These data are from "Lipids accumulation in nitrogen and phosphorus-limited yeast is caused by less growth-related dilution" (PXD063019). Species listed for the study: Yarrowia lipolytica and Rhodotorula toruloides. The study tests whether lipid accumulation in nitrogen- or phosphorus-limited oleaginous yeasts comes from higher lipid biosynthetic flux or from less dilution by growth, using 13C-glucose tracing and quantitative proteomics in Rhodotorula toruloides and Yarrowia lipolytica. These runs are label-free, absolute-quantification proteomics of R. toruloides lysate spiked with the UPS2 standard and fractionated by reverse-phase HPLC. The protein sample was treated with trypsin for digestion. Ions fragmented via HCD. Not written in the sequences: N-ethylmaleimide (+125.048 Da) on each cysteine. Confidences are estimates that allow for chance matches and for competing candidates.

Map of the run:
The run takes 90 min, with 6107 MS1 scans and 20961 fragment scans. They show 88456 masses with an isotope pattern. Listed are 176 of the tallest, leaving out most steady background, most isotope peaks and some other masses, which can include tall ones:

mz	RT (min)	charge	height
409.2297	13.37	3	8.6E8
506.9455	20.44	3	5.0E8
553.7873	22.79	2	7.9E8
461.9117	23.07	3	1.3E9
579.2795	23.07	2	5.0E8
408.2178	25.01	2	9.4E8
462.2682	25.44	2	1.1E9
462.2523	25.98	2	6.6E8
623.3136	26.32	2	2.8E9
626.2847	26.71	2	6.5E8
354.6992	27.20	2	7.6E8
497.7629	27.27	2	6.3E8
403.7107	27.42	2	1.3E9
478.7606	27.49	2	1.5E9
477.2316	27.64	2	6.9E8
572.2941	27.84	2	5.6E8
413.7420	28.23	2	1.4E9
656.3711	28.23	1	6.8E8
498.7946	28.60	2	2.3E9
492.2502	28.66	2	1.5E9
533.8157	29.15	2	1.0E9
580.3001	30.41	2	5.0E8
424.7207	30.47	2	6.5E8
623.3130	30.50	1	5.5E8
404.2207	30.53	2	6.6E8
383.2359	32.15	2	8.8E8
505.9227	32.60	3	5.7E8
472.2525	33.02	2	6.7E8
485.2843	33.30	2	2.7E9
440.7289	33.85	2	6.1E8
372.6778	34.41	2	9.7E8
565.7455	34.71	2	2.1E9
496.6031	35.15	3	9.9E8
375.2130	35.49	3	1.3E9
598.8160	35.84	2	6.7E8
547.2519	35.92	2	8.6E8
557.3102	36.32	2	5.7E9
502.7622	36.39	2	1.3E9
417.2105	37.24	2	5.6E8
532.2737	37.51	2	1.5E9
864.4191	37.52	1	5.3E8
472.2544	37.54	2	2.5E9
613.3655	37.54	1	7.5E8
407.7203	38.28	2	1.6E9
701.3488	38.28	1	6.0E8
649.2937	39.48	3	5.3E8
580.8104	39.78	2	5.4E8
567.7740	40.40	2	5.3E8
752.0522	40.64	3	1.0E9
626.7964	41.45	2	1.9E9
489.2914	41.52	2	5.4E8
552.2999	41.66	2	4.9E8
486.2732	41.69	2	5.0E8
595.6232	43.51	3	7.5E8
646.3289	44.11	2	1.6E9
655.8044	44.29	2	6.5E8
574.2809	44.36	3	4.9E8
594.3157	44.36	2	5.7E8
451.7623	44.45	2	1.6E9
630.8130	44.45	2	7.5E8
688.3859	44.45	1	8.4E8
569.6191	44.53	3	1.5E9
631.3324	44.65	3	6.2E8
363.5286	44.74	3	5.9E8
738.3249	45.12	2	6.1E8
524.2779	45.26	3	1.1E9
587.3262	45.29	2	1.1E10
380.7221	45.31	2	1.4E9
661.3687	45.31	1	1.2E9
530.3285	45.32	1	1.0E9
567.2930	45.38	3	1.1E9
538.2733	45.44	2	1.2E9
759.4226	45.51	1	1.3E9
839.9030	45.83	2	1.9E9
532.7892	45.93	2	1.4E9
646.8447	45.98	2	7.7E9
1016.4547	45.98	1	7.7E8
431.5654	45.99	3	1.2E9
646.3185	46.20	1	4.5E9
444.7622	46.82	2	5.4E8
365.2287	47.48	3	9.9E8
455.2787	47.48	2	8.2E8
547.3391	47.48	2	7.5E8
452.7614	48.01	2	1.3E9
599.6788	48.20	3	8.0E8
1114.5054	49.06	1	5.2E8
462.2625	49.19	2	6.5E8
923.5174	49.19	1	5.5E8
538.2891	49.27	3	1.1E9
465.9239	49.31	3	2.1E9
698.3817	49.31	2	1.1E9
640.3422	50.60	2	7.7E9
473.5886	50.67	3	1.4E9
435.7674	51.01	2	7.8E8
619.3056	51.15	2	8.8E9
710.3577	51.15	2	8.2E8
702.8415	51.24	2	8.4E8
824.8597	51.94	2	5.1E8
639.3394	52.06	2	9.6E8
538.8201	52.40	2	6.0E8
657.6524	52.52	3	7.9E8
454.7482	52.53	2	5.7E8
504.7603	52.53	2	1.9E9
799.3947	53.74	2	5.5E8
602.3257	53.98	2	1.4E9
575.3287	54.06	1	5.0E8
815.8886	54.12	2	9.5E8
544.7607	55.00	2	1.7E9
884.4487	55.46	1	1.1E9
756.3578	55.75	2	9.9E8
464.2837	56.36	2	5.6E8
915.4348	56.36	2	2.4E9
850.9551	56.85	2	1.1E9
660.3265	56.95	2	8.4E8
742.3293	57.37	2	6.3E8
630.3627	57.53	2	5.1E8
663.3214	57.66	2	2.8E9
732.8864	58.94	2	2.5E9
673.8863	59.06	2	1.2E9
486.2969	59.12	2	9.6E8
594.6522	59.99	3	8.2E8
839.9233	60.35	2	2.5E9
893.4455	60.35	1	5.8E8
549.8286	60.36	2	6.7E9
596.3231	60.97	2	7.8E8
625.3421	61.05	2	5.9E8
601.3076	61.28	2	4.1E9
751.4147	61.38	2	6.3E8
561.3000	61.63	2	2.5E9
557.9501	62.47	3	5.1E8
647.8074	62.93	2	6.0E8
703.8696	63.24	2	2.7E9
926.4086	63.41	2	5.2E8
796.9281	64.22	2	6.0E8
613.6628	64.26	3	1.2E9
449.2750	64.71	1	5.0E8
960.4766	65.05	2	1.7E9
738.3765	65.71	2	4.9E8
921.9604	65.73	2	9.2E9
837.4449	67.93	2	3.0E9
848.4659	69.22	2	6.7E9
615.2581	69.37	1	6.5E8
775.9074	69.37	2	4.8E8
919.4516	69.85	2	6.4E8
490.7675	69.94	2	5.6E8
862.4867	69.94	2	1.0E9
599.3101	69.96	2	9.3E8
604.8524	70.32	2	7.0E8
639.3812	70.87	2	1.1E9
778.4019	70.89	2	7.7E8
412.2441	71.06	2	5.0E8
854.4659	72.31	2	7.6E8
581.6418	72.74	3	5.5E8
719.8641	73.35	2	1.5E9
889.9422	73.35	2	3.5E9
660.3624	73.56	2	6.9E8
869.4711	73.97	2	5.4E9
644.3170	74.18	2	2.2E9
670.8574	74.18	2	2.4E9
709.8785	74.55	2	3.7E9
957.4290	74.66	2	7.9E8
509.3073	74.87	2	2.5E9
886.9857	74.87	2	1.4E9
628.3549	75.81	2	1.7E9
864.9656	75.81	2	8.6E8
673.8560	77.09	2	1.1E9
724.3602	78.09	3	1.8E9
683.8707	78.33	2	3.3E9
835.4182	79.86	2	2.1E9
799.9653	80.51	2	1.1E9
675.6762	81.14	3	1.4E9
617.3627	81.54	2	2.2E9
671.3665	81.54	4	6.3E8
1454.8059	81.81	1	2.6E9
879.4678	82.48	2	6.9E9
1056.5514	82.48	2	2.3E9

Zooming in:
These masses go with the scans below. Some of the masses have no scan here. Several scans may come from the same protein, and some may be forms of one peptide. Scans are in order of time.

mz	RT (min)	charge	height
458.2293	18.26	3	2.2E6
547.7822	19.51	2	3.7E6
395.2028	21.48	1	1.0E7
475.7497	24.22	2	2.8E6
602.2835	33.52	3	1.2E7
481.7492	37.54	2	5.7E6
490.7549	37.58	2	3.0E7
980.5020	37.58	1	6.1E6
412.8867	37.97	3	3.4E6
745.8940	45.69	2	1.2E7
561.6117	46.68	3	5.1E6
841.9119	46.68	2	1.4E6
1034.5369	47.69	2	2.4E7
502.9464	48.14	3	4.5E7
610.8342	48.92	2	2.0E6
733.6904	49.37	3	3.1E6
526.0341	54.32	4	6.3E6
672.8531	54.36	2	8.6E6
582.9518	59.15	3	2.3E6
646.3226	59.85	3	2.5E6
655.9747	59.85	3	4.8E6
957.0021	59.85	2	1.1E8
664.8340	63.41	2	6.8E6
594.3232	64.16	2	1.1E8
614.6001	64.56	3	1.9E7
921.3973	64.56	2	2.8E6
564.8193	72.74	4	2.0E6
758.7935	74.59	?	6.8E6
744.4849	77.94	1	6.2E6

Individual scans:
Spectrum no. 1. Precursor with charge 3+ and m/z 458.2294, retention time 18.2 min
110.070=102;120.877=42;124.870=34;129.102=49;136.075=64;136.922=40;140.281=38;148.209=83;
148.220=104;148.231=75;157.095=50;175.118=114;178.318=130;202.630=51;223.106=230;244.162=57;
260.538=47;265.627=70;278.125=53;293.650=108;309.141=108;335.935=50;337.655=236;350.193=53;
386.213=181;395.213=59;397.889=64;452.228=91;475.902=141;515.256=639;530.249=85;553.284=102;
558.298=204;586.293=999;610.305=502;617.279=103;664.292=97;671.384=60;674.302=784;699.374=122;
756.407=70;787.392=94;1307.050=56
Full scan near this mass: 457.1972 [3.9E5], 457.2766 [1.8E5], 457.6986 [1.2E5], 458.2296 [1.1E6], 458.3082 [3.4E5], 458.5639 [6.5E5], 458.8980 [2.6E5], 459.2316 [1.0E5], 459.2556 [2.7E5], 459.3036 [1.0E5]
Assignment: RSAAEALGSAM[Oxidation]HR
Confidence: high, 99%
Could also be: n/a
From: Actin cytoskeleton organization protein (FGENESH: predicted gene_7.191, A0A0K3CHD2)
Annotation:
110.070: imm H
175.118: y1
265.627: y4 2+
293.650: b6 2+
309.141: y5 2+
337.655: y6 2+
350.193: b7 2+
386.213: b4
395.213: y3-CH4SO
452.228: p-H2O 3+
515.256: b5
530.249: y4
553.284: y5-CH4SO
558.298: a6
586.293: b6
610.305: y6-CH4SO
617.279: y5
671.384: a7
674.302: y6
699.374: b7
756.407: b8
787.392: y7

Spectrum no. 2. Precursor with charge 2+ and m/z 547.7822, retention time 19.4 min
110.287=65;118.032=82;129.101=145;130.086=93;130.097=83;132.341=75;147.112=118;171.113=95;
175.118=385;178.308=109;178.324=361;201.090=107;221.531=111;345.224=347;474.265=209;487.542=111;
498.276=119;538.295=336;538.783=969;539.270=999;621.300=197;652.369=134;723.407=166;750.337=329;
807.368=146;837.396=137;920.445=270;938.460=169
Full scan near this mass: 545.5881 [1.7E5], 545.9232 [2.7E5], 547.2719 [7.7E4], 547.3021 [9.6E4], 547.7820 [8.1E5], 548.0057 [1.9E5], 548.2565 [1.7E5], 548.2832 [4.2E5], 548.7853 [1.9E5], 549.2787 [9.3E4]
Assignment: RTYAEEGIR
Confidence: high, 99%
Could also be: n/a
From: Mitochondrial carrier protein, carnitine/acylcarnitine translocase (Rt10032_c08g3691, A0A511KJN4)
Annotation:
171.113: int. GI
175.118: y1
345.224: y3
474.265: y4
538.783: p-H2O 2+
539.270: p-NH3 2+
621.300: b5
750.337: b6
807.368: b7
837.396: y7
920.445: b8
938.460: y8

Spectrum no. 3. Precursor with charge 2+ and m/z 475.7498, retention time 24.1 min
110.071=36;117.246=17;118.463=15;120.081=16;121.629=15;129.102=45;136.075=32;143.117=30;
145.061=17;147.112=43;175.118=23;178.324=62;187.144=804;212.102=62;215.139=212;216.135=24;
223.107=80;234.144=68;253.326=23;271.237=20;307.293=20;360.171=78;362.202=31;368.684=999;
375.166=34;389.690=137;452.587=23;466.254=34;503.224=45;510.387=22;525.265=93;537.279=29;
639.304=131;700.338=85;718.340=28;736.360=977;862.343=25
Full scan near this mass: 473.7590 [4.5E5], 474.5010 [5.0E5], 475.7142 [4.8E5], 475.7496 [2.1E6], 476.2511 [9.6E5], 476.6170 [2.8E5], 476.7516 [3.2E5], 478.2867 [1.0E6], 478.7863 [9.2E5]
Assignment: TLPNYQSK
Confidence: high, 99%
Could also be: n/a
From: Actin cytoskeleton organization protein (FGENESH: predicted gene_7.191, A0A0K3CHD2)
Annotation:
129.102: y1-H2O
136.075: imm Y
147.112: y1
187.144: a2
212.102: int. PN
215.139: b2
216.135: y2-H2O
234.144: y2
360.171: y6-NH3 2+
362.202: y3
368.684: y6 2+
375.166: int. PNY
503.224: int. PNYQ
525.265: y4
639.304: y5
736.360: y6

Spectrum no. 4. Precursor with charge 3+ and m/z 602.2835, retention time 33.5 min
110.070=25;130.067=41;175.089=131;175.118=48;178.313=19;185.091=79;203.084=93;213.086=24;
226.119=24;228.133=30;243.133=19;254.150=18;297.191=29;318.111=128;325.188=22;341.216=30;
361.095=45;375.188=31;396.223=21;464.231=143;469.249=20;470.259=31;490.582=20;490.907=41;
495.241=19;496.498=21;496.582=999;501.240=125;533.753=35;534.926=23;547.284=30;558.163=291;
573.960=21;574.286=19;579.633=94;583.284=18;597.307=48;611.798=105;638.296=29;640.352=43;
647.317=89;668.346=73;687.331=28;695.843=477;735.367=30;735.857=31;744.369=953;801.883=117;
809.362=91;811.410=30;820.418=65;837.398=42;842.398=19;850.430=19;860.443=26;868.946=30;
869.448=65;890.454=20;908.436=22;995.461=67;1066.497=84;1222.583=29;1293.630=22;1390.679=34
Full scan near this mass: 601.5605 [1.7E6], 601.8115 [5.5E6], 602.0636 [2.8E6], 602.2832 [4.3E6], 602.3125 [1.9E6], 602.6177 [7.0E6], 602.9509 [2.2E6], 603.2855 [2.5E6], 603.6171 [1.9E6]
Assignment: MADPPAGVASVGNHPNDR
Confidence: high, 99%
Could also be: n/a
From: BY PROTMAP: gi|472582581|gb|EMS20259.1| pentatricopeptide repeat protein [Rhodosporidium toruloides NP11] (FGENESH: predicted gene_5.372, A0A0K3CIC4)
Annotation:
110.070: imm H
175.089: a2
175.118: y1
185.091: int. DP-CO
203.084: b2
213.086: int. DP
226.119: int. PAG
228.133: int. AGV
318.111: b3
325.188: int. PAGV
396.223: int. PAGVA
496.582: y15 3+
501.240: y4
533.753: y10 2+
534.926: y16 3+
574.286: y11-H2O 2+
583.284: y11 2+
611.798: y12 2+
638.296: y5
647.317: y13 2+
687.331: y14-NH3 2+
695.843: y14 2+
735.367: y15-H2O 2+
735.857: y15-NH3 2+
744.369: y15 2+
801.883: y16 2+
809.362: y7
837.398: y17 2+
908.436: y8
995.461: y9
1066.497: y10
1222.583: y12
1293.630: y13
1390.679: y14

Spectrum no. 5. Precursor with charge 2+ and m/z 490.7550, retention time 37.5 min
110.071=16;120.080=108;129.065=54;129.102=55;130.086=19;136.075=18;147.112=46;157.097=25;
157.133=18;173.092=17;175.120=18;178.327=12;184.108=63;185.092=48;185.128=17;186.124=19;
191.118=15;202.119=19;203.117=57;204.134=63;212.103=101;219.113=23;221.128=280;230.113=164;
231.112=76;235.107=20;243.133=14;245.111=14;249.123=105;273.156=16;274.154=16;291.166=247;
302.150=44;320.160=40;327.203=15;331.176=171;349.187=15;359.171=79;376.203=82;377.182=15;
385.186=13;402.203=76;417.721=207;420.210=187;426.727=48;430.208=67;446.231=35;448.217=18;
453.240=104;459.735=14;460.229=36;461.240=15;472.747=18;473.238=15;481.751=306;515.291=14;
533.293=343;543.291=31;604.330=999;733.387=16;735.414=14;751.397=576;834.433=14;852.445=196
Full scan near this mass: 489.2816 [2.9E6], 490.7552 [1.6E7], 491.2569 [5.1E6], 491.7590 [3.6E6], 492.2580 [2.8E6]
Assignment: GATFAIESGK
Confidence: high, 99%
Could also be: n/a
From: Actin cytoskeleton organization protein (FGENESH: predicted gene_7.191, A0A0K3CHD2)
Annotation:
120.080: imm F
129.065: b2
129.102: y1-H2O
130.086: y1-NH3
147.112: y1
157.133: int. AI-CO
173.092: int. AT
185.128: int. AI
186.124: y2-H2O
191.118: int. FA-CO
202.119: a3
204.134: y2
212.103: b3-H2O
219.113: int. FA
221.128: int. TF-CO
230.113: b3
231.112: int. TF-H2O
243.133: int. IE
249.123: int. TF
273.156: y3-H2O
291.166: y3
302.150: int. ATF-H2O
320.160: int. ATF
349.187: a4
359.171: b4-H2O
376.203: y7 2+
377.182: b4
402.203: y4-H2O
417.721: y8-H2O 2+
420.210: y4
426.727: y8 2+
430.208: b5-H2O
448.217: b5
453.240: y9-H2O 2+
461.240: int. FAIE
481.751: p-H2O 2+
533.293: y5
543.291: b6-H2O
604.330: y6
733.387: y7-H2O
751.397: y7
834.433: y8-H2O
852.445: y8

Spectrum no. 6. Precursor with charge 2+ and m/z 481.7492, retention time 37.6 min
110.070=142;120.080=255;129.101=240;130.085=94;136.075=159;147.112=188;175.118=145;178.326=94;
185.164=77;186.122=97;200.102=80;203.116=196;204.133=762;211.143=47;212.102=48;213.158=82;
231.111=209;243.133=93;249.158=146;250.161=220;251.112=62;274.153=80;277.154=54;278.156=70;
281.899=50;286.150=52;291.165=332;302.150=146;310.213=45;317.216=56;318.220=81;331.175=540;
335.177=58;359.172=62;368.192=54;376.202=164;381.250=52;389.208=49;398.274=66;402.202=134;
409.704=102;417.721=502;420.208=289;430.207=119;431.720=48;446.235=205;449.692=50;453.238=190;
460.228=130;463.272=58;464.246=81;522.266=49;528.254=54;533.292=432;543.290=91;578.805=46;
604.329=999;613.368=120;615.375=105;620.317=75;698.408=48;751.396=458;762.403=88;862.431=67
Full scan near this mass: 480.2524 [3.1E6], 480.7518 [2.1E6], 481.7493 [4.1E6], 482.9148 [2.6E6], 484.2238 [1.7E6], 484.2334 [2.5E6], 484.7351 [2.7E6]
Against scan 5, the neutral mass is about 18.01 Da lighter. Shared peaks include that scan's y1, y2, y3, y4, y5, y6, y7 and y7 2+. Shifted by that mass, divided by the ion's charge: that scan's b3 to 212.102, b4 to 359.172, b5 to 430.207, y8 2+ to 417.721.
Assignment: GAT[Dehydrated]FAIESGK
Confidence: fairly high, 90%
Could also be: n/a
From: Actin cytoskeleton organization protein (FGENESH: predicted gene_7.191, A0A0K3CHD2)
Annotation:
120.080: imm F
129.101: y1-H2O
130.085: y1-NH3
147.112: y1
186.122: y2-H2O
203.116: int. T[Dehydrated]F-CO
204.133: y2
212.102: b3
231.111: int. T[Dehydrated]F
243.133: int. IE
291.165: y3
302.150: int. AT[Dehydrated]F
331.175: a4
359.172: b4
376.202: y7 2+
417.721: y8 2+
420.208: y4
430.207: b5
453.238: y9 2+
533.292: y5
543.290: b6
604.329: y6
751.396: y7

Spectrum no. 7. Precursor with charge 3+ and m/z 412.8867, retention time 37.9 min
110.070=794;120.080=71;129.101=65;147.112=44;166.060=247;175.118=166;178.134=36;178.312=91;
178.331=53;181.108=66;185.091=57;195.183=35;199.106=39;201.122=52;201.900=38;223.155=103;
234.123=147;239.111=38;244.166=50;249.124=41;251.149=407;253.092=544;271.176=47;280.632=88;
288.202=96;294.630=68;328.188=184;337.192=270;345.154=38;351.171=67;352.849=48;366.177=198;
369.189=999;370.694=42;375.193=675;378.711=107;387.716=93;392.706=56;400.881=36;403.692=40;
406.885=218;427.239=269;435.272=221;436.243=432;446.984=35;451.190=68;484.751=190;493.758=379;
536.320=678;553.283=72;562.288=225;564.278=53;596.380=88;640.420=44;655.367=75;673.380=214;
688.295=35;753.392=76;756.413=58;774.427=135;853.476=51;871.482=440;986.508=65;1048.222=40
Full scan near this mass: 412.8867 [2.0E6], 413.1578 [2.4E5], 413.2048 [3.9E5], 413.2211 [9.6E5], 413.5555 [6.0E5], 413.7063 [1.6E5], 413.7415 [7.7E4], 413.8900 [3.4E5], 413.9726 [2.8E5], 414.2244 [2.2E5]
Assignment: IHDPTHTFLR
Confidence: high, 99%
Could also be: n/a
From: PB1 domain-containing protein (AAT19DRAFT_8772, A0A2T0AI84)
Annotation:
110.070: imm H
120.080: imm F
175.118: y1
199.106: int. PT
223.155: a2
249.124: int. TF
251.149: b2
253.092: int. HD
271.176: y2-NH3
288.202: y2
328.188: y5-H2O 2+
337.192: y5 2+
351.171: b6 2+
366.177: b3
375.193: y9 3+
378.711: y6-H2O 2+
387.716: y6 2+
406.885: p-H2O 3+
427.239: y7-H2O 2+
435.272: y3
436.243: y7 2+
451.190: int. HDPT
484.751: y8-H2O 2+
493.758: y8 2+
536.320: y4
553.283: y9-H2O 2+
562.288: y9 2+
564.278: b5
655.367: y5-H2O
673.380: y5
756.413: y6-H2O
774.427: y6
853.476: y7-H2O
871.482: y7
986.508: y8

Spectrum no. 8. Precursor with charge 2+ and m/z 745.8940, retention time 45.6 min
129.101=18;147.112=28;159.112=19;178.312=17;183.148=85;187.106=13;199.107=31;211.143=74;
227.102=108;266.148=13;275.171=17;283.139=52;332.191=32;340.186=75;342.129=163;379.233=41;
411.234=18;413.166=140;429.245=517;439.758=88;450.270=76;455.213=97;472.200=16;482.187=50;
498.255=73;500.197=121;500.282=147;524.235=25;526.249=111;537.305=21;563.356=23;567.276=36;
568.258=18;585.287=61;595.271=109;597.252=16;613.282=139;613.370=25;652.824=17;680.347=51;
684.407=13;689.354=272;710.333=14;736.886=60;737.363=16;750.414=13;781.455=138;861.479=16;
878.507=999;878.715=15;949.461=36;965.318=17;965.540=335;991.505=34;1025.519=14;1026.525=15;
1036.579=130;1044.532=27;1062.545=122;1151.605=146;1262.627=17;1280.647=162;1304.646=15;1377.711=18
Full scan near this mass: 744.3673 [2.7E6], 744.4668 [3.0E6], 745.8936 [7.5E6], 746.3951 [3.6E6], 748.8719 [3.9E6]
Assignment: LPEDASPPALAPGQK
Confidence: high, 99%
Could also be: n/a
From: 26S proteasome regulatory subunit 7 homolog (Rt10032_c08g3519, A0A511KGM9)
Annotation:
129.101: y1-H2O
147.112: y1
183.148: a2
199.107: int. PE-CO
211.143: b2
227.102: int. PE
266.148: int. PPA
275.171: y2
283.139: int. PGQ
332.191: y3
340.186: b3
342.129: int. PED
379.233: int. PPAL
411.234: y4-H2O
413.166: int. PEDA
429.245: y4
439.758: y9 2+
450.270: int. PPALA
455.213: b4
498.255: a5
500.197: int. PEDAS
500.282: y5
526.249: b5
585.287: a6
595.271: b6-H2O
597.252: int. PEDASP
613.282: b6
613.370: y6
680.347: y14-H2O 2+
684.407: y7
689.354: y14 2+
710.333: b7
736.886: p-H2O 2+
781.455: y8
861.479: y9-NH3
878.507: y9
965.540: y10
991.505: b10
1036.579: y11
1044.532: b11-H2O
1062.545: b11
1151.605: y12
1262.627: y13-H2O
1280.647: y13

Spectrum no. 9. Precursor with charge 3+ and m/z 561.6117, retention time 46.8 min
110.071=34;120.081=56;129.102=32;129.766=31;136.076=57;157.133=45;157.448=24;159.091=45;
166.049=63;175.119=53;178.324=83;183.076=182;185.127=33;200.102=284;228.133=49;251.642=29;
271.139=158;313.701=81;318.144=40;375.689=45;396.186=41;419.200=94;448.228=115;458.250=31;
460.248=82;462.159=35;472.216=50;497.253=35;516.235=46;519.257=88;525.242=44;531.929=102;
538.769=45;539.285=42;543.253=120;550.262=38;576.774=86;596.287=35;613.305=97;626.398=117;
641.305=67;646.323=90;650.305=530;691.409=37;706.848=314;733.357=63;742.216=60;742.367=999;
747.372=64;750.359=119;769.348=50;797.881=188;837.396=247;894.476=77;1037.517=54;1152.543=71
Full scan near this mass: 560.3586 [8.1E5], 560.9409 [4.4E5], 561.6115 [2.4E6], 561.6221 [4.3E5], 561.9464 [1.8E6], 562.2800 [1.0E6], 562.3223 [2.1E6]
Assignment: AQAIFDSISHH[Oxidation]PSTR
Confidence: fairly high, 90%
Could also be: n/a
From: BY PROTMAP: gi|472582581|gb|EMS20259.1| pentatricopeptide repeat protein [Rhodosporidium toruloides NP11] (FGENESH: predicted gene_5.372, A0A0K3CIC4)
Annotation:
110.071: imm H
120.081: imm F
157.133: int. AI-CO
175.119: y1
183.076: b2-NH3
185.127: int. AI
200.102: b2
271.139: b3
375.689: y6 2+
419.200: y7 2+
460.248: y4
519.257: y9 2+
576.774: y10 2+
596.287: y5-NH3
613.305: y5
641.305: y11-H2O 2+
646.323: b6
650.305: y11 2+
706.848: y12 2+
733.357: b7
742.367: y13 2+
750.359: y6
797.881: y14-NH3 2+
837.396: y7
1037.517: y9
1152.543: y10

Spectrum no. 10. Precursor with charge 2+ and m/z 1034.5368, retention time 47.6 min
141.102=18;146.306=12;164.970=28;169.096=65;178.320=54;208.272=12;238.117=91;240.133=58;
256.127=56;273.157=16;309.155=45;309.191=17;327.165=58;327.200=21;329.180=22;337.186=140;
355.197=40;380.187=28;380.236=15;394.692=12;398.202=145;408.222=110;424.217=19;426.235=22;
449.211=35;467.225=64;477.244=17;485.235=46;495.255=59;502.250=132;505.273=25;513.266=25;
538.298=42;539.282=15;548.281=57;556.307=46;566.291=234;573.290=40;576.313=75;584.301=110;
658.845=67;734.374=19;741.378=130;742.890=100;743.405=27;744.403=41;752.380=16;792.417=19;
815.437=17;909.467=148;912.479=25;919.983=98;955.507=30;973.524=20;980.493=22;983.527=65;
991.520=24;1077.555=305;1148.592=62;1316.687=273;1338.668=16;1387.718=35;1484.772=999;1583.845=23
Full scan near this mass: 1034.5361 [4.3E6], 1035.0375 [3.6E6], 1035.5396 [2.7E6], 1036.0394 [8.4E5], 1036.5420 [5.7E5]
Assignment: SAAPASVPAPAAPAPAPAAPEEK
Confidence: high, 99%
Could also be: n/a
From: L domain-like protein (AAT19DRAFT_8593, A0A2T0AHP6)
Annotation:
141.102: int. AP-CO
169.096: int. AP
238.117: int. PAS-H2O
240.133: int. AAP
256.127: int. PAS
309.155: b4-H2O
327.165: b4
337.186: int. PAPA
355.197: int. PASV
398.202: b5
408.222: int. PAPAA
467.225: b6-H2O
485.235: b6
502.250: y4
505.273: int. PAPAAP
539.282: y11 2+
556.307: a7
566.291: b7-H2O
573.290: y5
584.301: b7
658.845: y14 2+
741.378: y7
742.890: y16 2+
792.417: y17 2+
909.467: y9
919.983: y20 2+
955.507: y21 2+
991.520: b12
1077.555: y11
1148.592: y12
1316.687: y14
1387.718: y15
1484.772: y16
1583.845: y17

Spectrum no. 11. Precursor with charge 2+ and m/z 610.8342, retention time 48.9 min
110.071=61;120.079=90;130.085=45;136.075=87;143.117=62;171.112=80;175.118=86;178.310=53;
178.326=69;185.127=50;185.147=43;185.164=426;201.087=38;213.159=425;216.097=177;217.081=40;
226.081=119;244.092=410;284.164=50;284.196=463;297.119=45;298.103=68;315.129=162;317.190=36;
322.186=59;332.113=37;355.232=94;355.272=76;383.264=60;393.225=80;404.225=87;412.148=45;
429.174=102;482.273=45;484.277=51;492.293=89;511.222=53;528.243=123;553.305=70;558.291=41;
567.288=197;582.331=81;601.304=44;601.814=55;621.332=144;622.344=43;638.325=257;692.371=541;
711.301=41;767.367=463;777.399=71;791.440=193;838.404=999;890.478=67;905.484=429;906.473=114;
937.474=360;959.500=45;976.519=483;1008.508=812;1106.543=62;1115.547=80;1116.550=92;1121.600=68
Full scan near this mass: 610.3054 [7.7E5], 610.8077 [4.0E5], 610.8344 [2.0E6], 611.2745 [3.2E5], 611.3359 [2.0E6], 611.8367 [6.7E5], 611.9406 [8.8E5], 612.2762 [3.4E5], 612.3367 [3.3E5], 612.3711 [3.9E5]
Assignment: VLAVAEAYSAAR
Confidence: high, 99%
Could also be: n/a
From: BY PROTMAP: gi|472582581|gb|EMS20259.1| pentatricopeptide repeat protein [Rhodosporidium toruloides NP11] (FGENESH: predicted gene_5.372, A0A0K3CIC4)
Annotation:
136.075: imm Y
143.117: int. AV-CO
171.112: int. AV
175.118: y1
185.127: int. LA
185.164: a2
201.087: int. AE
213.159: b2
284.196: b3
317.190: y3
355.232: int. LAVA
355.272: a4
383.264: b4
404.225: y4
567.288: y5
638.325: y6
767.367: y7
838.404: y8
937.474: y9
1008.508: y10
1121.600: y11

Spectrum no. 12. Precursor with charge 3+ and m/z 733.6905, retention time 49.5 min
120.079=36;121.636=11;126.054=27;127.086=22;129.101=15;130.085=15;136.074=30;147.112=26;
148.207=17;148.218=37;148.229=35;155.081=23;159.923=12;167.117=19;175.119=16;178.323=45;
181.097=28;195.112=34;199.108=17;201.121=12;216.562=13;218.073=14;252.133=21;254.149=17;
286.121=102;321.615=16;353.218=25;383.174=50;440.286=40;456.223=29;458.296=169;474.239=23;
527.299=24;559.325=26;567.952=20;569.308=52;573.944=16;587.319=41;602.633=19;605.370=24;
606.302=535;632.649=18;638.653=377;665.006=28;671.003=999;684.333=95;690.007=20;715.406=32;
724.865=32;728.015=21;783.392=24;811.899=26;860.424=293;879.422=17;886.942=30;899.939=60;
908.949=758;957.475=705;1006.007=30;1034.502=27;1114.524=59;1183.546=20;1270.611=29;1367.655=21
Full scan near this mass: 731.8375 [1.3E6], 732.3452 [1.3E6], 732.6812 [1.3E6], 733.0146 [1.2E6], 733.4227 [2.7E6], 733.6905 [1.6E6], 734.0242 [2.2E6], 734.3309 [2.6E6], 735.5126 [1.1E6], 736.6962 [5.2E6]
Assignment: MGPPPPGTPNPMNPMRPTPGR
Confidence: high, 99%
Could also be: n/a
From: BY PROTMAP: gi|472580781|gb|EMS18554.1| chitin synthase activator [Rhodosporidium toruloides NP11] gi|647399817|emb|CDR44785.1| RHTO0S10e00474g1_1 [Rhodosporidium toruloides] (FGENESH: predicted gene_2.152, A0A0K3C8Z2)
Annotation:
127.086: int. GP-CO
155.081: int. GP
167.117: int. PP-CO
175.119: y1
181.097: int. TP-H2O
195.112: int. PP
199.108: int. TP
252.133: int. GPP
286.121: b3
383.174: b4
527.299: y5
638.653: y18 3+
671.003: y19 3+
684.333: y12 2+
690.007: y20 3+
728.015: p-NH3 3+
783.392: y14 2+
811.899: y15 2+
860.424: y16 2+
899.939: y17-H2O 2+
908.949: y17 2+
957.475: y18 2+
1006.007: y19 2+
1034.502: y20 2+
1367.655: y12

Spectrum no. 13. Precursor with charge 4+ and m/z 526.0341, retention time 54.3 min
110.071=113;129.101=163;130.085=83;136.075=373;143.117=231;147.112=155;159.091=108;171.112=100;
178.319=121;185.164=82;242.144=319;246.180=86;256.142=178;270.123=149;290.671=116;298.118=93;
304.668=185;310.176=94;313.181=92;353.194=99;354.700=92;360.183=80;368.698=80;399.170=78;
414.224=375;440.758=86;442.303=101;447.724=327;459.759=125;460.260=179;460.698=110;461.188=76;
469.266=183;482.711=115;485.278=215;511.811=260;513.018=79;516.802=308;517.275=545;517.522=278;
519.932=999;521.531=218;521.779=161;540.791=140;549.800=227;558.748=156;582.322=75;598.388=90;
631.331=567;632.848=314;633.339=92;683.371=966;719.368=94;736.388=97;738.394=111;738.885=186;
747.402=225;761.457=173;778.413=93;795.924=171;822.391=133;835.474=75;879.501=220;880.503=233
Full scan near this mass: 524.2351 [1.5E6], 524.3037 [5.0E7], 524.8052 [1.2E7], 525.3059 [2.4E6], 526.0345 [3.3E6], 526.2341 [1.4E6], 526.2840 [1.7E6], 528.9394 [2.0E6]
Assignment: WRAPPQTTIRDDIQLYK
Confidence: high, 99%
Could also be: n/a
From: Protoheme IX farnesyltransferase, mitochondrial (FGENESH: predicted gene_15.41, A0A0K3CML4)
Annotation:
129.101: y1-H2O
130.085: y1-NH3
136.075: imm Y
147.112: y1
159.091: imm W
256.142: b4 2+
304.668: b5 2+
310.176: y2
360.183: b6-NH3 2+
368.698: b6 2+
414.224: b3
521.531: p-H2O 4+
521.779: p-NH3 4+
582.322: y9 2+
632.848: y10 2+
683.371: y11 2+
719.368: b12 2+
736.388: b6
738.394: y12-H2O 2+
738.885: y12-NH3 2+
747.402: y12 2+
795.924: y13 2+

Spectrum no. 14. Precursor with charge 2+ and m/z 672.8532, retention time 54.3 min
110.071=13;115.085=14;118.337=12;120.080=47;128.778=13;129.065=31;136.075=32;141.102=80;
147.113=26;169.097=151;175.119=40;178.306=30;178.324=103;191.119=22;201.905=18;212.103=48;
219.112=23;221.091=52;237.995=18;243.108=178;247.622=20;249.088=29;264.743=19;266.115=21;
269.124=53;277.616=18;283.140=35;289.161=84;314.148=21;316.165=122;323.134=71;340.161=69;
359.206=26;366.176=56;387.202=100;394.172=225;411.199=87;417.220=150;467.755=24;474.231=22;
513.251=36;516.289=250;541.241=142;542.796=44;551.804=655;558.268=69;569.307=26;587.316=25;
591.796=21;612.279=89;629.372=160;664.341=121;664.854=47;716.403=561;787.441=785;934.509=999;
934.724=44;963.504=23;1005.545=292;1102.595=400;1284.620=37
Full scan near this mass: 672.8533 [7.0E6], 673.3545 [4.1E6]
Assignment: AGNPAFASLVQNR
Confidence: high, 99%
Could also be: n/a
From: BY PROTMAP: gi|472580335|gb|EMS18145.1| nucleosome assembly protein 1-like 1 [Rhodosporidium toruloides NP11] gi|647398398|emb|CDR42257.1| RHTO0S06e11760g2_1 [Rhodosporidium toruloides] (FGENESH: predicted gene_3.653, A0A0K3CGQ9)
Annotation:
120.080: imm F
129.065: b2
141.102: int. PA-CO
169.097: int. PA
175.119: y1
191.119: int. AF-CO
212.103: int. NP
219.112: int. AF
243.108: b3
269.124: int. GNP
283.140: int. NPA
289.161: y2
316.165: int. PAF
323.134: b4-NH3
340.161: b4
387.202: int. PAFA
394.172: b5-NH3
411.199: b5
417.220: y3
467.755: y8 2+
474.231: int. PAFAS
516.289: y4
541.241: b6-NH3
542.796: y10-H2O 2+
551.804: y10 2+
558.268: b6
587.316: int. PAFASL
612.279: b7-NH3
629.372: y5
664.341: p-NH3 2+
716.403: y6
787.441: y7
934.509: y8
1005.545: y9
1102.595: y10

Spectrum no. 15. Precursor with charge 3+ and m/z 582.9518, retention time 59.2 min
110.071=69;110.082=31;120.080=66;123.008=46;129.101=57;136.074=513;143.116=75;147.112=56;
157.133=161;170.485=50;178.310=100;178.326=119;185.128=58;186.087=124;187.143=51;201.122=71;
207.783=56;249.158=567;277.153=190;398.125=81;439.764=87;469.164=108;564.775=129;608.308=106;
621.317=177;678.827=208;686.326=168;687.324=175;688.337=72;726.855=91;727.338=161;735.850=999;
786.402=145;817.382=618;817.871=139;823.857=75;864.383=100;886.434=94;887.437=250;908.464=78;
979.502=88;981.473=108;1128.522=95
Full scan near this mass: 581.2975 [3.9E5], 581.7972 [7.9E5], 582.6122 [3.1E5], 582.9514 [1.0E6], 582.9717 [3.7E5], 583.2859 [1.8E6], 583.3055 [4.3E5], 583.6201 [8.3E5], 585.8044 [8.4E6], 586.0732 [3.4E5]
Assignment: LYNDLFDHEQLRPS
Confidence: fairly high, 90%
Could also be: n/a
From: BY PROTMAP: gi|472582581|gb|EMS20259.1| pentatricopeptide repeat protein [Rhodosporidium toruloides NP11] (FGENESH: predicted gene_5.372, A0A0K3CIC4)
Annotation:
110.071: imm H
120.080: imm F
136.074: imm Y
249.158: a2
277.153: b2
564.775: y9 2+
621.317: y10 2+
678.827: y11 2+
727.338: y12-NH3 2+
735.850: y12 2+
817.382: y13 2+
864.383: b7-NH3
981.473: y8

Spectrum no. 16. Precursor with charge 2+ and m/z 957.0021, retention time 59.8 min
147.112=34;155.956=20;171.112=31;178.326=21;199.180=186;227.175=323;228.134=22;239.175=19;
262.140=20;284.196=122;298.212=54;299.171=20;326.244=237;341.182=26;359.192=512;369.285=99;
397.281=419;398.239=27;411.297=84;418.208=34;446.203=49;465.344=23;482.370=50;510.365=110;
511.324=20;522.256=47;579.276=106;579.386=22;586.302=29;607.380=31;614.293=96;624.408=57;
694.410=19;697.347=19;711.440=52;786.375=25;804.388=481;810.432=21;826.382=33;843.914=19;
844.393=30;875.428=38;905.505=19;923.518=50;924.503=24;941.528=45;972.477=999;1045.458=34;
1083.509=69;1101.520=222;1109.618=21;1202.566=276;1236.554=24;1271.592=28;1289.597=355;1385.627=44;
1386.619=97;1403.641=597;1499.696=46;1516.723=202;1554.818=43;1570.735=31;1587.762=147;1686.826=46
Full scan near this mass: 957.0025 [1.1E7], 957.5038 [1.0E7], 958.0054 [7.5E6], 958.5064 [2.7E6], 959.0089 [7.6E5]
Assignment: LIVALNSTEPAPQGYPDK
Confidence: high, 99%
Could also be: n/a
From: BY PROTMAP: gi|472582581|gb|EMS20259.1| pentatricopeptide repeat protein [Rhodosporidium toruloides NP11] (FGENESH: predicted gene_5.372, A0A0K3CIC4)
Annotation:
147.112: y1
171.112: int. VA
199.180: a2
227.175: b2
228.134: int. LN
262.140: y2
284.196: int. IVA
299.171: int. ALN
326.244: b3
341.182: y3-H2O
359.192: y3
369.285: a4
397.281: b4
398.239: int. VALN
446.203: int. PQGY
482.370: a5
510.365: b5
522.256: y4
579.276: y5
607.380: b6-NH3
614.293: int. PAPQGY
624.408: b6
694.410: b7-NH3
711.440: b7
786.375: y7-H2O
804.388: y7
843.914: y16 2+
875.428: y8
923.518: b9-H2O
924.503: b9-NH3
941.528: b9
972.477: y9
1083.509: y10-H2O
1101.520: y10
1109.618: b11
1202.566: y11
1271.592: y12-H2O
1289.597: y12
1385.627: y13-H2O
1386.619: y13-NH3
1403.641: y13
1499.696: y14-NH3
1516.723: y14
1554.818: b15
1570.735: y15-NH3
1587.762: y15
1686.826: y16

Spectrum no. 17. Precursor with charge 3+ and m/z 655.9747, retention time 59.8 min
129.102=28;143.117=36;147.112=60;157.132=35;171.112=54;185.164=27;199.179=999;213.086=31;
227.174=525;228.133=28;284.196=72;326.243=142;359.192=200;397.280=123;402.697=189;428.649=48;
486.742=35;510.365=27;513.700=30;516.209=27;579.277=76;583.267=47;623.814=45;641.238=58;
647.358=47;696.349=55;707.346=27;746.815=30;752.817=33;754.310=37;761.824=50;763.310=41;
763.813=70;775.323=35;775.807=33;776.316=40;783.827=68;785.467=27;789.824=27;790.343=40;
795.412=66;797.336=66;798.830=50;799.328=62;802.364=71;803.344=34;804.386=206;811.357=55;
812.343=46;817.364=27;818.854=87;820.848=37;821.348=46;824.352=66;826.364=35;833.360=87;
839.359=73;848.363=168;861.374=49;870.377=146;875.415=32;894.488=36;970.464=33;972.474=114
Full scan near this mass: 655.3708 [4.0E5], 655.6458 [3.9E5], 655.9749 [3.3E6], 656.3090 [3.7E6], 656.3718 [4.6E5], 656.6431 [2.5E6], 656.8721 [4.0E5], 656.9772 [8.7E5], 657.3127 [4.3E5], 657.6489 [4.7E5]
Against scan 16, the neutral mass is about 52.91 Da heavier. The peaks in common include that scan's b4, b5, y1, y3, y5, y7, y8 and y9. Shifted by that mass, divided by the ion's charge: that scan's y16 2+ to 870.377.
Assignment: LIVALNSTEPAPQGYPDK and an iron(III) ion in place of three protons (+52.911 Da), position not fixed by the fragments
Confidence: fairly high, 90%
Could also be: n/a
From: BY PROTMAP: gi|472582581|gb|EMS20259.1| pentatricopeptide repeat protein [Rhodosporidium toruloides NP11] (FGENESH: predicted gene_5.372, A0A0K3CIC4)
Annotation:
129.102: y1-H2O
143.117: int. VA-CO
147.112: y1
171.112: int. VA
199.179: a2
213.086: int. PD
227.174: b2
228.133: int. LN
284.196: int. IVA
326.243: b3
359.192: y3
397.280: b4
402.697: y7 2+
486.742: y9 2+
510.365: b5
579.277: y5
707.346: y6
776.316: y14-H2O 2+
804.386: y7
820.848: y15 2+
821.348: y15 2+ 13C
861.374: y16-H2O 2+
870.377: y16 2+
875.415: y8
972.474: y9

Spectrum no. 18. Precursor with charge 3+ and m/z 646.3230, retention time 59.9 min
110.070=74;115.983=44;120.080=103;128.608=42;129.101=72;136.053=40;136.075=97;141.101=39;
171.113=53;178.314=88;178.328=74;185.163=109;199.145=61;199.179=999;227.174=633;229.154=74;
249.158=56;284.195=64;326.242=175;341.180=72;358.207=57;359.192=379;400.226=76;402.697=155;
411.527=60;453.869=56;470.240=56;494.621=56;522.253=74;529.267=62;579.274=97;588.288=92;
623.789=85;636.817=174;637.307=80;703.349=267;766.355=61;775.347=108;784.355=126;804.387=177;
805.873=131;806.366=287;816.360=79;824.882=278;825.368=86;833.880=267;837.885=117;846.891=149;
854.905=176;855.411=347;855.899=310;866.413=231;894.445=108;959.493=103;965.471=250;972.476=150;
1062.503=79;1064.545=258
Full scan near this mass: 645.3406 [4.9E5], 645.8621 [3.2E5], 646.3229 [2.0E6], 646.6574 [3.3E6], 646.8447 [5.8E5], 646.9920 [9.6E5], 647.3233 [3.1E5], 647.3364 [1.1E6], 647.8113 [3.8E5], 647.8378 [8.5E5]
Assignment: LIVALNSTEPAPQGYPDK with an aluminium ion in place of three protons (+23.958 Da) (unlocalised)
Confidence: low, 40%
Could also be: none of these, low, 60%
From: BY PROTMAP: gi|472582581|gb|EMS20259.1| pentatricopeptide repeat protein [Rhodosporidium toruloides NP11] (FGENESH: predicted gene_5.372, A0A0K3CIC4), if the peptide is right
Annotation:
129.101: y1-H2O
136.075: imm Y
171.113: int. VA
199.179: a2
227.174: b2
284.195: int. IVA
326.242: b3
341.180: y3-H2O
359.192: y3
402.697: y7 2+
522.253: y4
579.274: y5
804.387: y7
806.366: y15 2+
846.891: y16-H2O 2+
855.899: y16 2+
965.471: b9
972.476: y9

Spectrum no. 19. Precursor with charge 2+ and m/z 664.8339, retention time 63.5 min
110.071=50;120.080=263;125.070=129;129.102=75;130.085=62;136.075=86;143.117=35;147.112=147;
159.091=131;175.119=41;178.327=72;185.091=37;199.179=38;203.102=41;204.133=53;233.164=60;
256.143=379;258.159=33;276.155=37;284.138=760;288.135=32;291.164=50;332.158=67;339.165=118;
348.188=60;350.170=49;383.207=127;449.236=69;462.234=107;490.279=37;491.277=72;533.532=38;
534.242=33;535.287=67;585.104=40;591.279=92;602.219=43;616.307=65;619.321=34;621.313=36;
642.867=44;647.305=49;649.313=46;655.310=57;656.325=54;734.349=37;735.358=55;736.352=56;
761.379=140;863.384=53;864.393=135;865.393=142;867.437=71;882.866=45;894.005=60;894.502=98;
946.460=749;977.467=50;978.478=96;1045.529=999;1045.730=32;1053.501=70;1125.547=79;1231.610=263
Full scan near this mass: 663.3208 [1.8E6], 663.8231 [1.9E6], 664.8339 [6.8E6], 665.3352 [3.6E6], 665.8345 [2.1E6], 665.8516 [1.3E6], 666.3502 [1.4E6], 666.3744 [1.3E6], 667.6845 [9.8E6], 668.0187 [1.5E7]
Assignment: PWVGQGLEWEK
Confidence: high, 99%
Could also be: n/a
From: Cell wall surface anchor family protein (AAT19DRAFT_15075, A0A2T0A9R3)
Annotation:
129.102: y1-H2O
130.085: y1-NH3
147.112: y1
159.091: imm W
256.143: a2
276.155: y2
284.138: b2
383.207: b3
462.234: y3
591.279: y4
616.307: y10 2+
656.325: p-NH3 2+
761.379: y6
867.437: b8
946.460: y8
1045.529: y9
1231.610: y10

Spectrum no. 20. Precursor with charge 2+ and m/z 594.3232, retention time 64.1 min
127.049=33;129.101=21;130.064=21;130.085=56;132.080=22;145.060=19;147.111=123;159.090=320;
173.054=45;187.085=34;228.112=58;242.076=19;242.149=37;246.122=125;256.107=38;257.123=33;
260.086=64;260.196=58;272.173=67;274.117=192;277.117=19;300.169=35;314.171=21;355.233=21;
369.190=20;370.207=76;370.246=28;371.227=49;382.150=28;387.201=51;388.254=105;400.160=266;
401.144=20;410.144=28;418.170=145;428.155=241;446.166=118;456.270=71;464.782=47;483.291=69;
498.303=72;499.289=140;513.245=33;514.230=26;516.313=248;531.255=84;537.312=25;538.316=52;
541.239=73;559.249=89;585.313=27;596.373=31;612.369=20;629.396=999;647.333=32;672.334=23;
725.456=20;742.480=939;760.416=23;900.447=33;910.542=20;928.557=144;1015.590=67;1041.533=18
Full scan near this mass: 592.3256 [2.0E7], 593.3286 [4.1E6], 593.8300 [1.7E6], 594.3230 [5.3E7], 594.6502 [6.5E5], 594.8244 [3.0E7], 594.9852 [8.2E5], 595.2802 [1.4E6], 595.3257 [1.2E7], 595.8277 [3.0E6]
Assignment: GDSWIIQQIK
Confidence: low, 60%
Could also be: GDSWLIQQIK, very low, 35%
The I/L forms fit the peaks equally well.
From: NADH dehydrogenase [ubiquinone] flavoprotein 1, mitochondrial (RHTO0S_08e07998g, A0A061B1W3)
Annotation (top candidate):
129.101: y1-H2O
130.085: y1-NH3
145.060: a2
147.111: y1
159.090: imm W
173.054: b2
242.076: b3-H2O
242.149: int. IQ
246.122: int. SW-CO
256.107: int. SW-H2O
257.123: int. QQ
260.086: b3
260.196: y2
272.173: int. WI-CO
274.117: int. SW
300.169: int. WI
355.233: int. IIQ
369.190: int. SWI-H2O
370.207: int. IQQ
370.246: y3-H2O
371.227: y3-NH3
387.201: int. SWI
388.254: y3
418.170: a4
428.155: b4-H2O
446.166: b4
456.270: y7-NH3 2+
464.782: y7 2+
483.291: int. IIQQ
498.303: y4-H2O
499.289: y4-NH3
516.313: y4
531.255: a5
541.239: b5-H2O
559.249: b5
585.313: p-H2O 2+
612.369: y5-NH3
629.396: y5
672.334: b6
725.456: y6-NH3
742.480: y6
928.557: y7
1015.590: y8
1041.533: b9

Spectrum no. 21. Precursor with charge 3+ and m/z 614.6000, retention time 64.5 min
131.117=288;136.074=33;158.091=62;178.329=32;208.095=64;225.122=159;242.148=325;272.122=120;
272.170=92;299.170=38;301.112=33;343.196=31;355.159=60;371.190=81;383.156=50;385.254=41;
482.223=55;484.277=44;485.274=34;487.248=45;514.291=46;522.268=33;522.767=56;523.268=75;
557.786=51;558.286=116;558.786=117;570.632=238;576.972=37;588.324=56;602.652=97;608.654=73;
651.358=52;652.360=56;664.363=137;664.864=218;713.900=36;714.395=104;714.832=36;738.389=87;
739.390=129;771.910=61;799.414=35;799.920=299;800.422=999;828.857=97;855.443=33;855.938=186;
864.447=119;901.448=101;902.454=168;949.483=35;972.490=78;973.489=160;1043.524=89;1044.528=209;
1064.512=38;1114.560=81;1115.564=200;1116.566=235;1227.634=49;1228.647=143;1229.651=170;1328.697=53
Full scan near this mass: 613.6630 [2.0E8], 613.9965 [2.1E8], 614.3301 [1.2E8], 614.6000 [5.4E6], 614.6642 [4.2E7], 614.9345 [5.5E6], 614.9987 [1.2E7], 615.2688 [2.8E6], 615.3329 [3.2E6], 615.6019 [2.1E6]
Assignment: NACGSGYDFDVYLHR
Confidence: fairly high, 90%
Could also be: n/a
From: NADH dehydrogenase [ubiquinone] flavoprotein 1, mitochondrial (RHTO0S_08e07998g, A0A061B1W3)
Annotation:
136.074: imm Y
158.091: a2
588.324: y4
714.832: y12 2+
828.857: y13 2+
949.483: y7
1064.512: y8
Likely also present: LQGDVVLAAAYSHELPR, 3+, precursor 613.66. Ions: b2 242.148, y2 272.170, b3 299.170, y3 385.254, y5 651.358, y6 738.389, y7 901.448, y8 972.490, y9 1043.524, y10 1114.560

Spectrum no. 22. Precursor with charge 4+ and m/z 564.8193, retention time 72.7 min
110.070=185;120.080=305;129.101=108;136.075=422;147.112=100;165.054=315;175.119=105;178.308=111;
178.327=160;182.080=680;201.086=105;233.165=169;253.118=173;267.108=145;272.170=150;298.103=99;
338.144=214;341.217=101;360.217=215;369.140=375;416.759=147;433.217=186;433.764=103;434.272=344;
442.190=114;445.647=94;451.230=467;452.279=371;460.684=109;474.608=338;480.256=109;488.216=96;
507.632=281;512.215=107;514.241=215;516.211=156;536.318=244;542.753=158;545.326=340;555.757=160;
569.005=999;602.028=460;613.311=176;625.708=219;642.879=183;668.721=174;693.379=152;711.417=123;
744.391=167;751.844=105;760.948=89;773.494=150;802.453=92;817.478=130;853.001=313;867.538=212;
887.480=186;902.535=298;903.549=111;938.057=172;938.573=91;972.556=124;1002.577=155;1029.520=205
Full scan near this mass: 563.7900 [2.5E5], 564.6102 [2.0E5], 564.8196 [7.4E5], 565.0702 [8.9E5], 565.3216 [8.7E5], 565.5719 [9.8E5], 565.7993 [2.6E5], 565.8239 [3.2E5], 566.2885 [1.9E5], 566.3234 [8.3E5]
Assignment: LRNVVHLAPVANHVLAVAEAY
Confidence: high, 99%
Could also be: n/a
From: BY PROTMAP: gi|472582581|gb|EMS20259.1| pentatricopeptide repeat protein [Rhodosporidium toruloides NP11] (FGENESH: predicted gene_5.372, A0A0K3CIC4)
Annotation:
110.070: imm H
136.075: imm Y
182.080: y1
201.086: int. AE
253.118: y2
360.217: b6 2+
416.759: b7 2+
452.279: b8 2+
474.608: b13 3+
507.632: b14 3+
545.326: b15 3+
569.005: b16 3+
602.028: b17 3+
625.708: b18 3+
642.879: b12 2+
668.721: b19 3+
711.417: b13 2+
760.948: b14 2+
817.478: b15 2+
853.001: b16 2+
887.480: y17 2+
902.535: b17 2+
903.549: b8
938.057: b18 2+
1002.577: b19 2+

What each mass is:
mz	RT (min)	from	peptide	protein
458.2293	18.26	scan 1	RSAAEALGSAM[Oxidation]HR	Actin cytoskeleton organization protein (A0A0K3CHD2)
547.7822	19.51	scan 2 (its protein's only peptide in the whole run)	RTYAEEGIR	Mitochondrial carrier protein, carnitine/acylcarnitine translocase (A0A511KJN4) (rests on one peptide)
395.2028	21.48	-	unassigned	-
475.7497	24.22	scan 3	TLPNYQSK	Actin cytoskeleton organization protein (A0A0K3CHD2)
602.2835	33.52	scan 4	MADPPAGVASVGNHPNDR	BY PROTMAP: gi|472582581|gb|EMS20259.1| pentatricopeptide repeat protein [Rhodosporidium toruloides NP11] (A0A0K3CIC4)
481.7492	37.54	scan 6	GAT[Dehydrated]FAIESGK	Actin cytoskeleton organization protein (A0A0K3CHD2)
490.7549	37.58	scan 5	GATFAIESGK	Actin cytoskeleton organization protein (A0A0K3CHD2)
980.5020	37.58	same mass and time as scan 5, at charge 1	GATFAIESGK	Actin cytoskeleton organization protein (A0A0K3CHD2)
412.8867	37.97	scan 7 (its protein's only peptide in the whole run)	IHDPTHTFLR	PB1 domain-containing protein (A0A2T0AI84) (rests on one peptide)
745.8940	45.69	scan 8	LPEDASPPALAPGQK	26S proteasome regulatory subunit 7 homolog (A0A511KGM9)
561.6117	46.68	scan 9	AQAIFDSISHH[Oxidation]PSTR	BY PROTMAP: gi|472582581|gb|EMS20259.1| pentatricopeptide repeat protein [Rhodosporidium toruloides NP11] (A0A0K3CIC4)
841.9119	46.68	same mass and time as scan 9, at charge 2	AQAIFDSISHH[Oxidation]PSTR	BY PROTMAP: gi|472582581|gb|EMS20259.1| pentatricopeptide repeat protein [Rhodosporidium toruloides NP11] (A0A0K3CIC4)
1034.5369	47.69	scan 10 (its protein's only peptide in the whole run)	SAAPASVPAPAAPAPAPAAPEEK	L domain-like protein (A0A2T0AHP6) (rests on one peptide)
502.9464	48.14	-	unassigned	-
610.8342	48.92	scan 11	VLAVAEAYSAAR	BY PROTMAP: gi|472582581|gb|EMS20259.1| pentatricopeptide repeat protein [Rhodosporidium toruloides NP11] (A0A0K3CIC4)
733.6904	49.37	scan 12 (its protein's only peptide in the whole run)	MGPPPPGTPNPMNPMRPTPGR	BY PROTMAP: gi|472580781|gb|EMS18554.1| chitin synthase activator [Rhodosporidium toruloides NP11] gi|647399817|emb|CDR44785.1| RHTO0S10e00474g1_1 [Rhodosporidium toruloides] (A0A0K3C8Z2) (rests on one peptide)
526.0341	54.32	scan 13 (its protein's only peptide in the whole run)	WRAPPQTTIRDDIQLYK	Protoheme IX farnesyltransferase, mitochondrial (A0A0K3CML4) (rests on one peptide)
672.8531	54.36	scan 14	AGNPAFASLVQNR	BY PROTMAP: gi|472580335|gb|EMS18145.1| nucleosome assembly protein 1-like 1 [Rhodosporidium toruloides NP11] gi|647398398|emb|CDR42257.1| RHTO0S06e11760g2_1 [Rhodosporidium toruloides] (A0A0K3CGQ9)
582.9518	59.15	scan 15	LYNDLFDHEQLRPS	BY PROTMAP: gi|472582581|gb|EMS20259.1| pentatricopeptide repeat protein [Rhodosporidium toruloides NP11] (A0A0K3CIC4)
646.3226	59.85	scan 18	LIVALNSTEPAPQGYPDK and an aluminium ion in place of three protons (+23.958 Da), position not fixed by the fragments (only a guess)	BY PROTMAP: gi|472582581|gb|EMS20259.1| pentatricopeptide repeat protein [Rhodosporidium toruloides NP11] (A0A0K3CIC4), if the peptide is right
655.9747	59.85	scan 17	LIVALNSTEPAPQGYPDK, carrying an iron(III) ion in place of three protons (+52.911 Da) at an undetermined site	BY PROTMAP: gi|472582581|gb|EMS20259.1| pentatricopeptide repeat protein [Rhodosporidium toruloides NP11] (A0A0K3CIC4)
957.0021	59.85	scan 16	LIVALNSTEPAPQGYPDK	BY PROTMAP: gi|472582581|gb|EMS20259.1| pentatricopeptide repeat protein [Rhodosporidium toruloides NP11] (A0A0K3CIC4)
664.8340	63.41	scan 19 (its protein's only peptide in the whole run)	PWVGQGLEWEK	Cell wall surface anchor family protein (A0A2T0A9R3) (rests on one peptide)
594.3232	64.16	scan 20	GDSWIIQQIK (I or L uncertain)	NADH dehydrogenase [ubiquinone] flavoprotein 1, mitochondrial (A0A061B1W3)
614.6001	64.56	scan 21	NACGSGYDFDVYLHR	NADH dehydrogenase [ubiquinone] flavoprotein 1, mitochondrial (A0A061B1W3)
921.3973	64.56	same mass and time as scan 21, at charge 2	NACGSGYDFDVYLHR	NADH dehydrogenase [ubiquinone] flavoprotein 1, mitochondrial (A0A061B1W3)
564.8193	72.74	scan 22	LRNVVHLAPVANHVLAVAEAY	BY PROTMAP: gi|472582581|gb|EMS20259.1| pentatricopeptide repeat protein [Rhodosporidium toruloides NP11] (A0A0K3CIC4)
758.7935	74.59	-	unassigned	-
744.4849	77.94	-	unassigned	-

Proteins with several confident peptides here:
- Scans 1, 3, 5 and 6: 3 peptides of Actin cytoskeleton organization protein (FGENESH: predicted gene_7.191, A0A0K3CHD2). These scans cover residues 612-621, 723-730 and 935-947 of its 951 residues.
- Scans 4, 9, 11, 15, 16, 17 and 22: 6 peptides of BY PROTMAP: gi|472582581|gb|EMS20259.1| pentatricopeptide repeat protein [Rhodosporidium toruloides NP11] (FGENESH: predicted gene_5.372, A0A0K3CIC4). These scans cover residues 473-486, 695-712, 957-981, 1476-1490 and 1561-1578 of its 1658 residues. Scan 18 may belong here too.
- Scans 20 and 21: 2 peptides of NADH dehydrogenase [ubiquinone] flavoprotein 1, mitochondrial (RHTO0S_08e07998g, A0A061B1W3). These scans cover residues 87-96 and 203-217 of its 517 residues.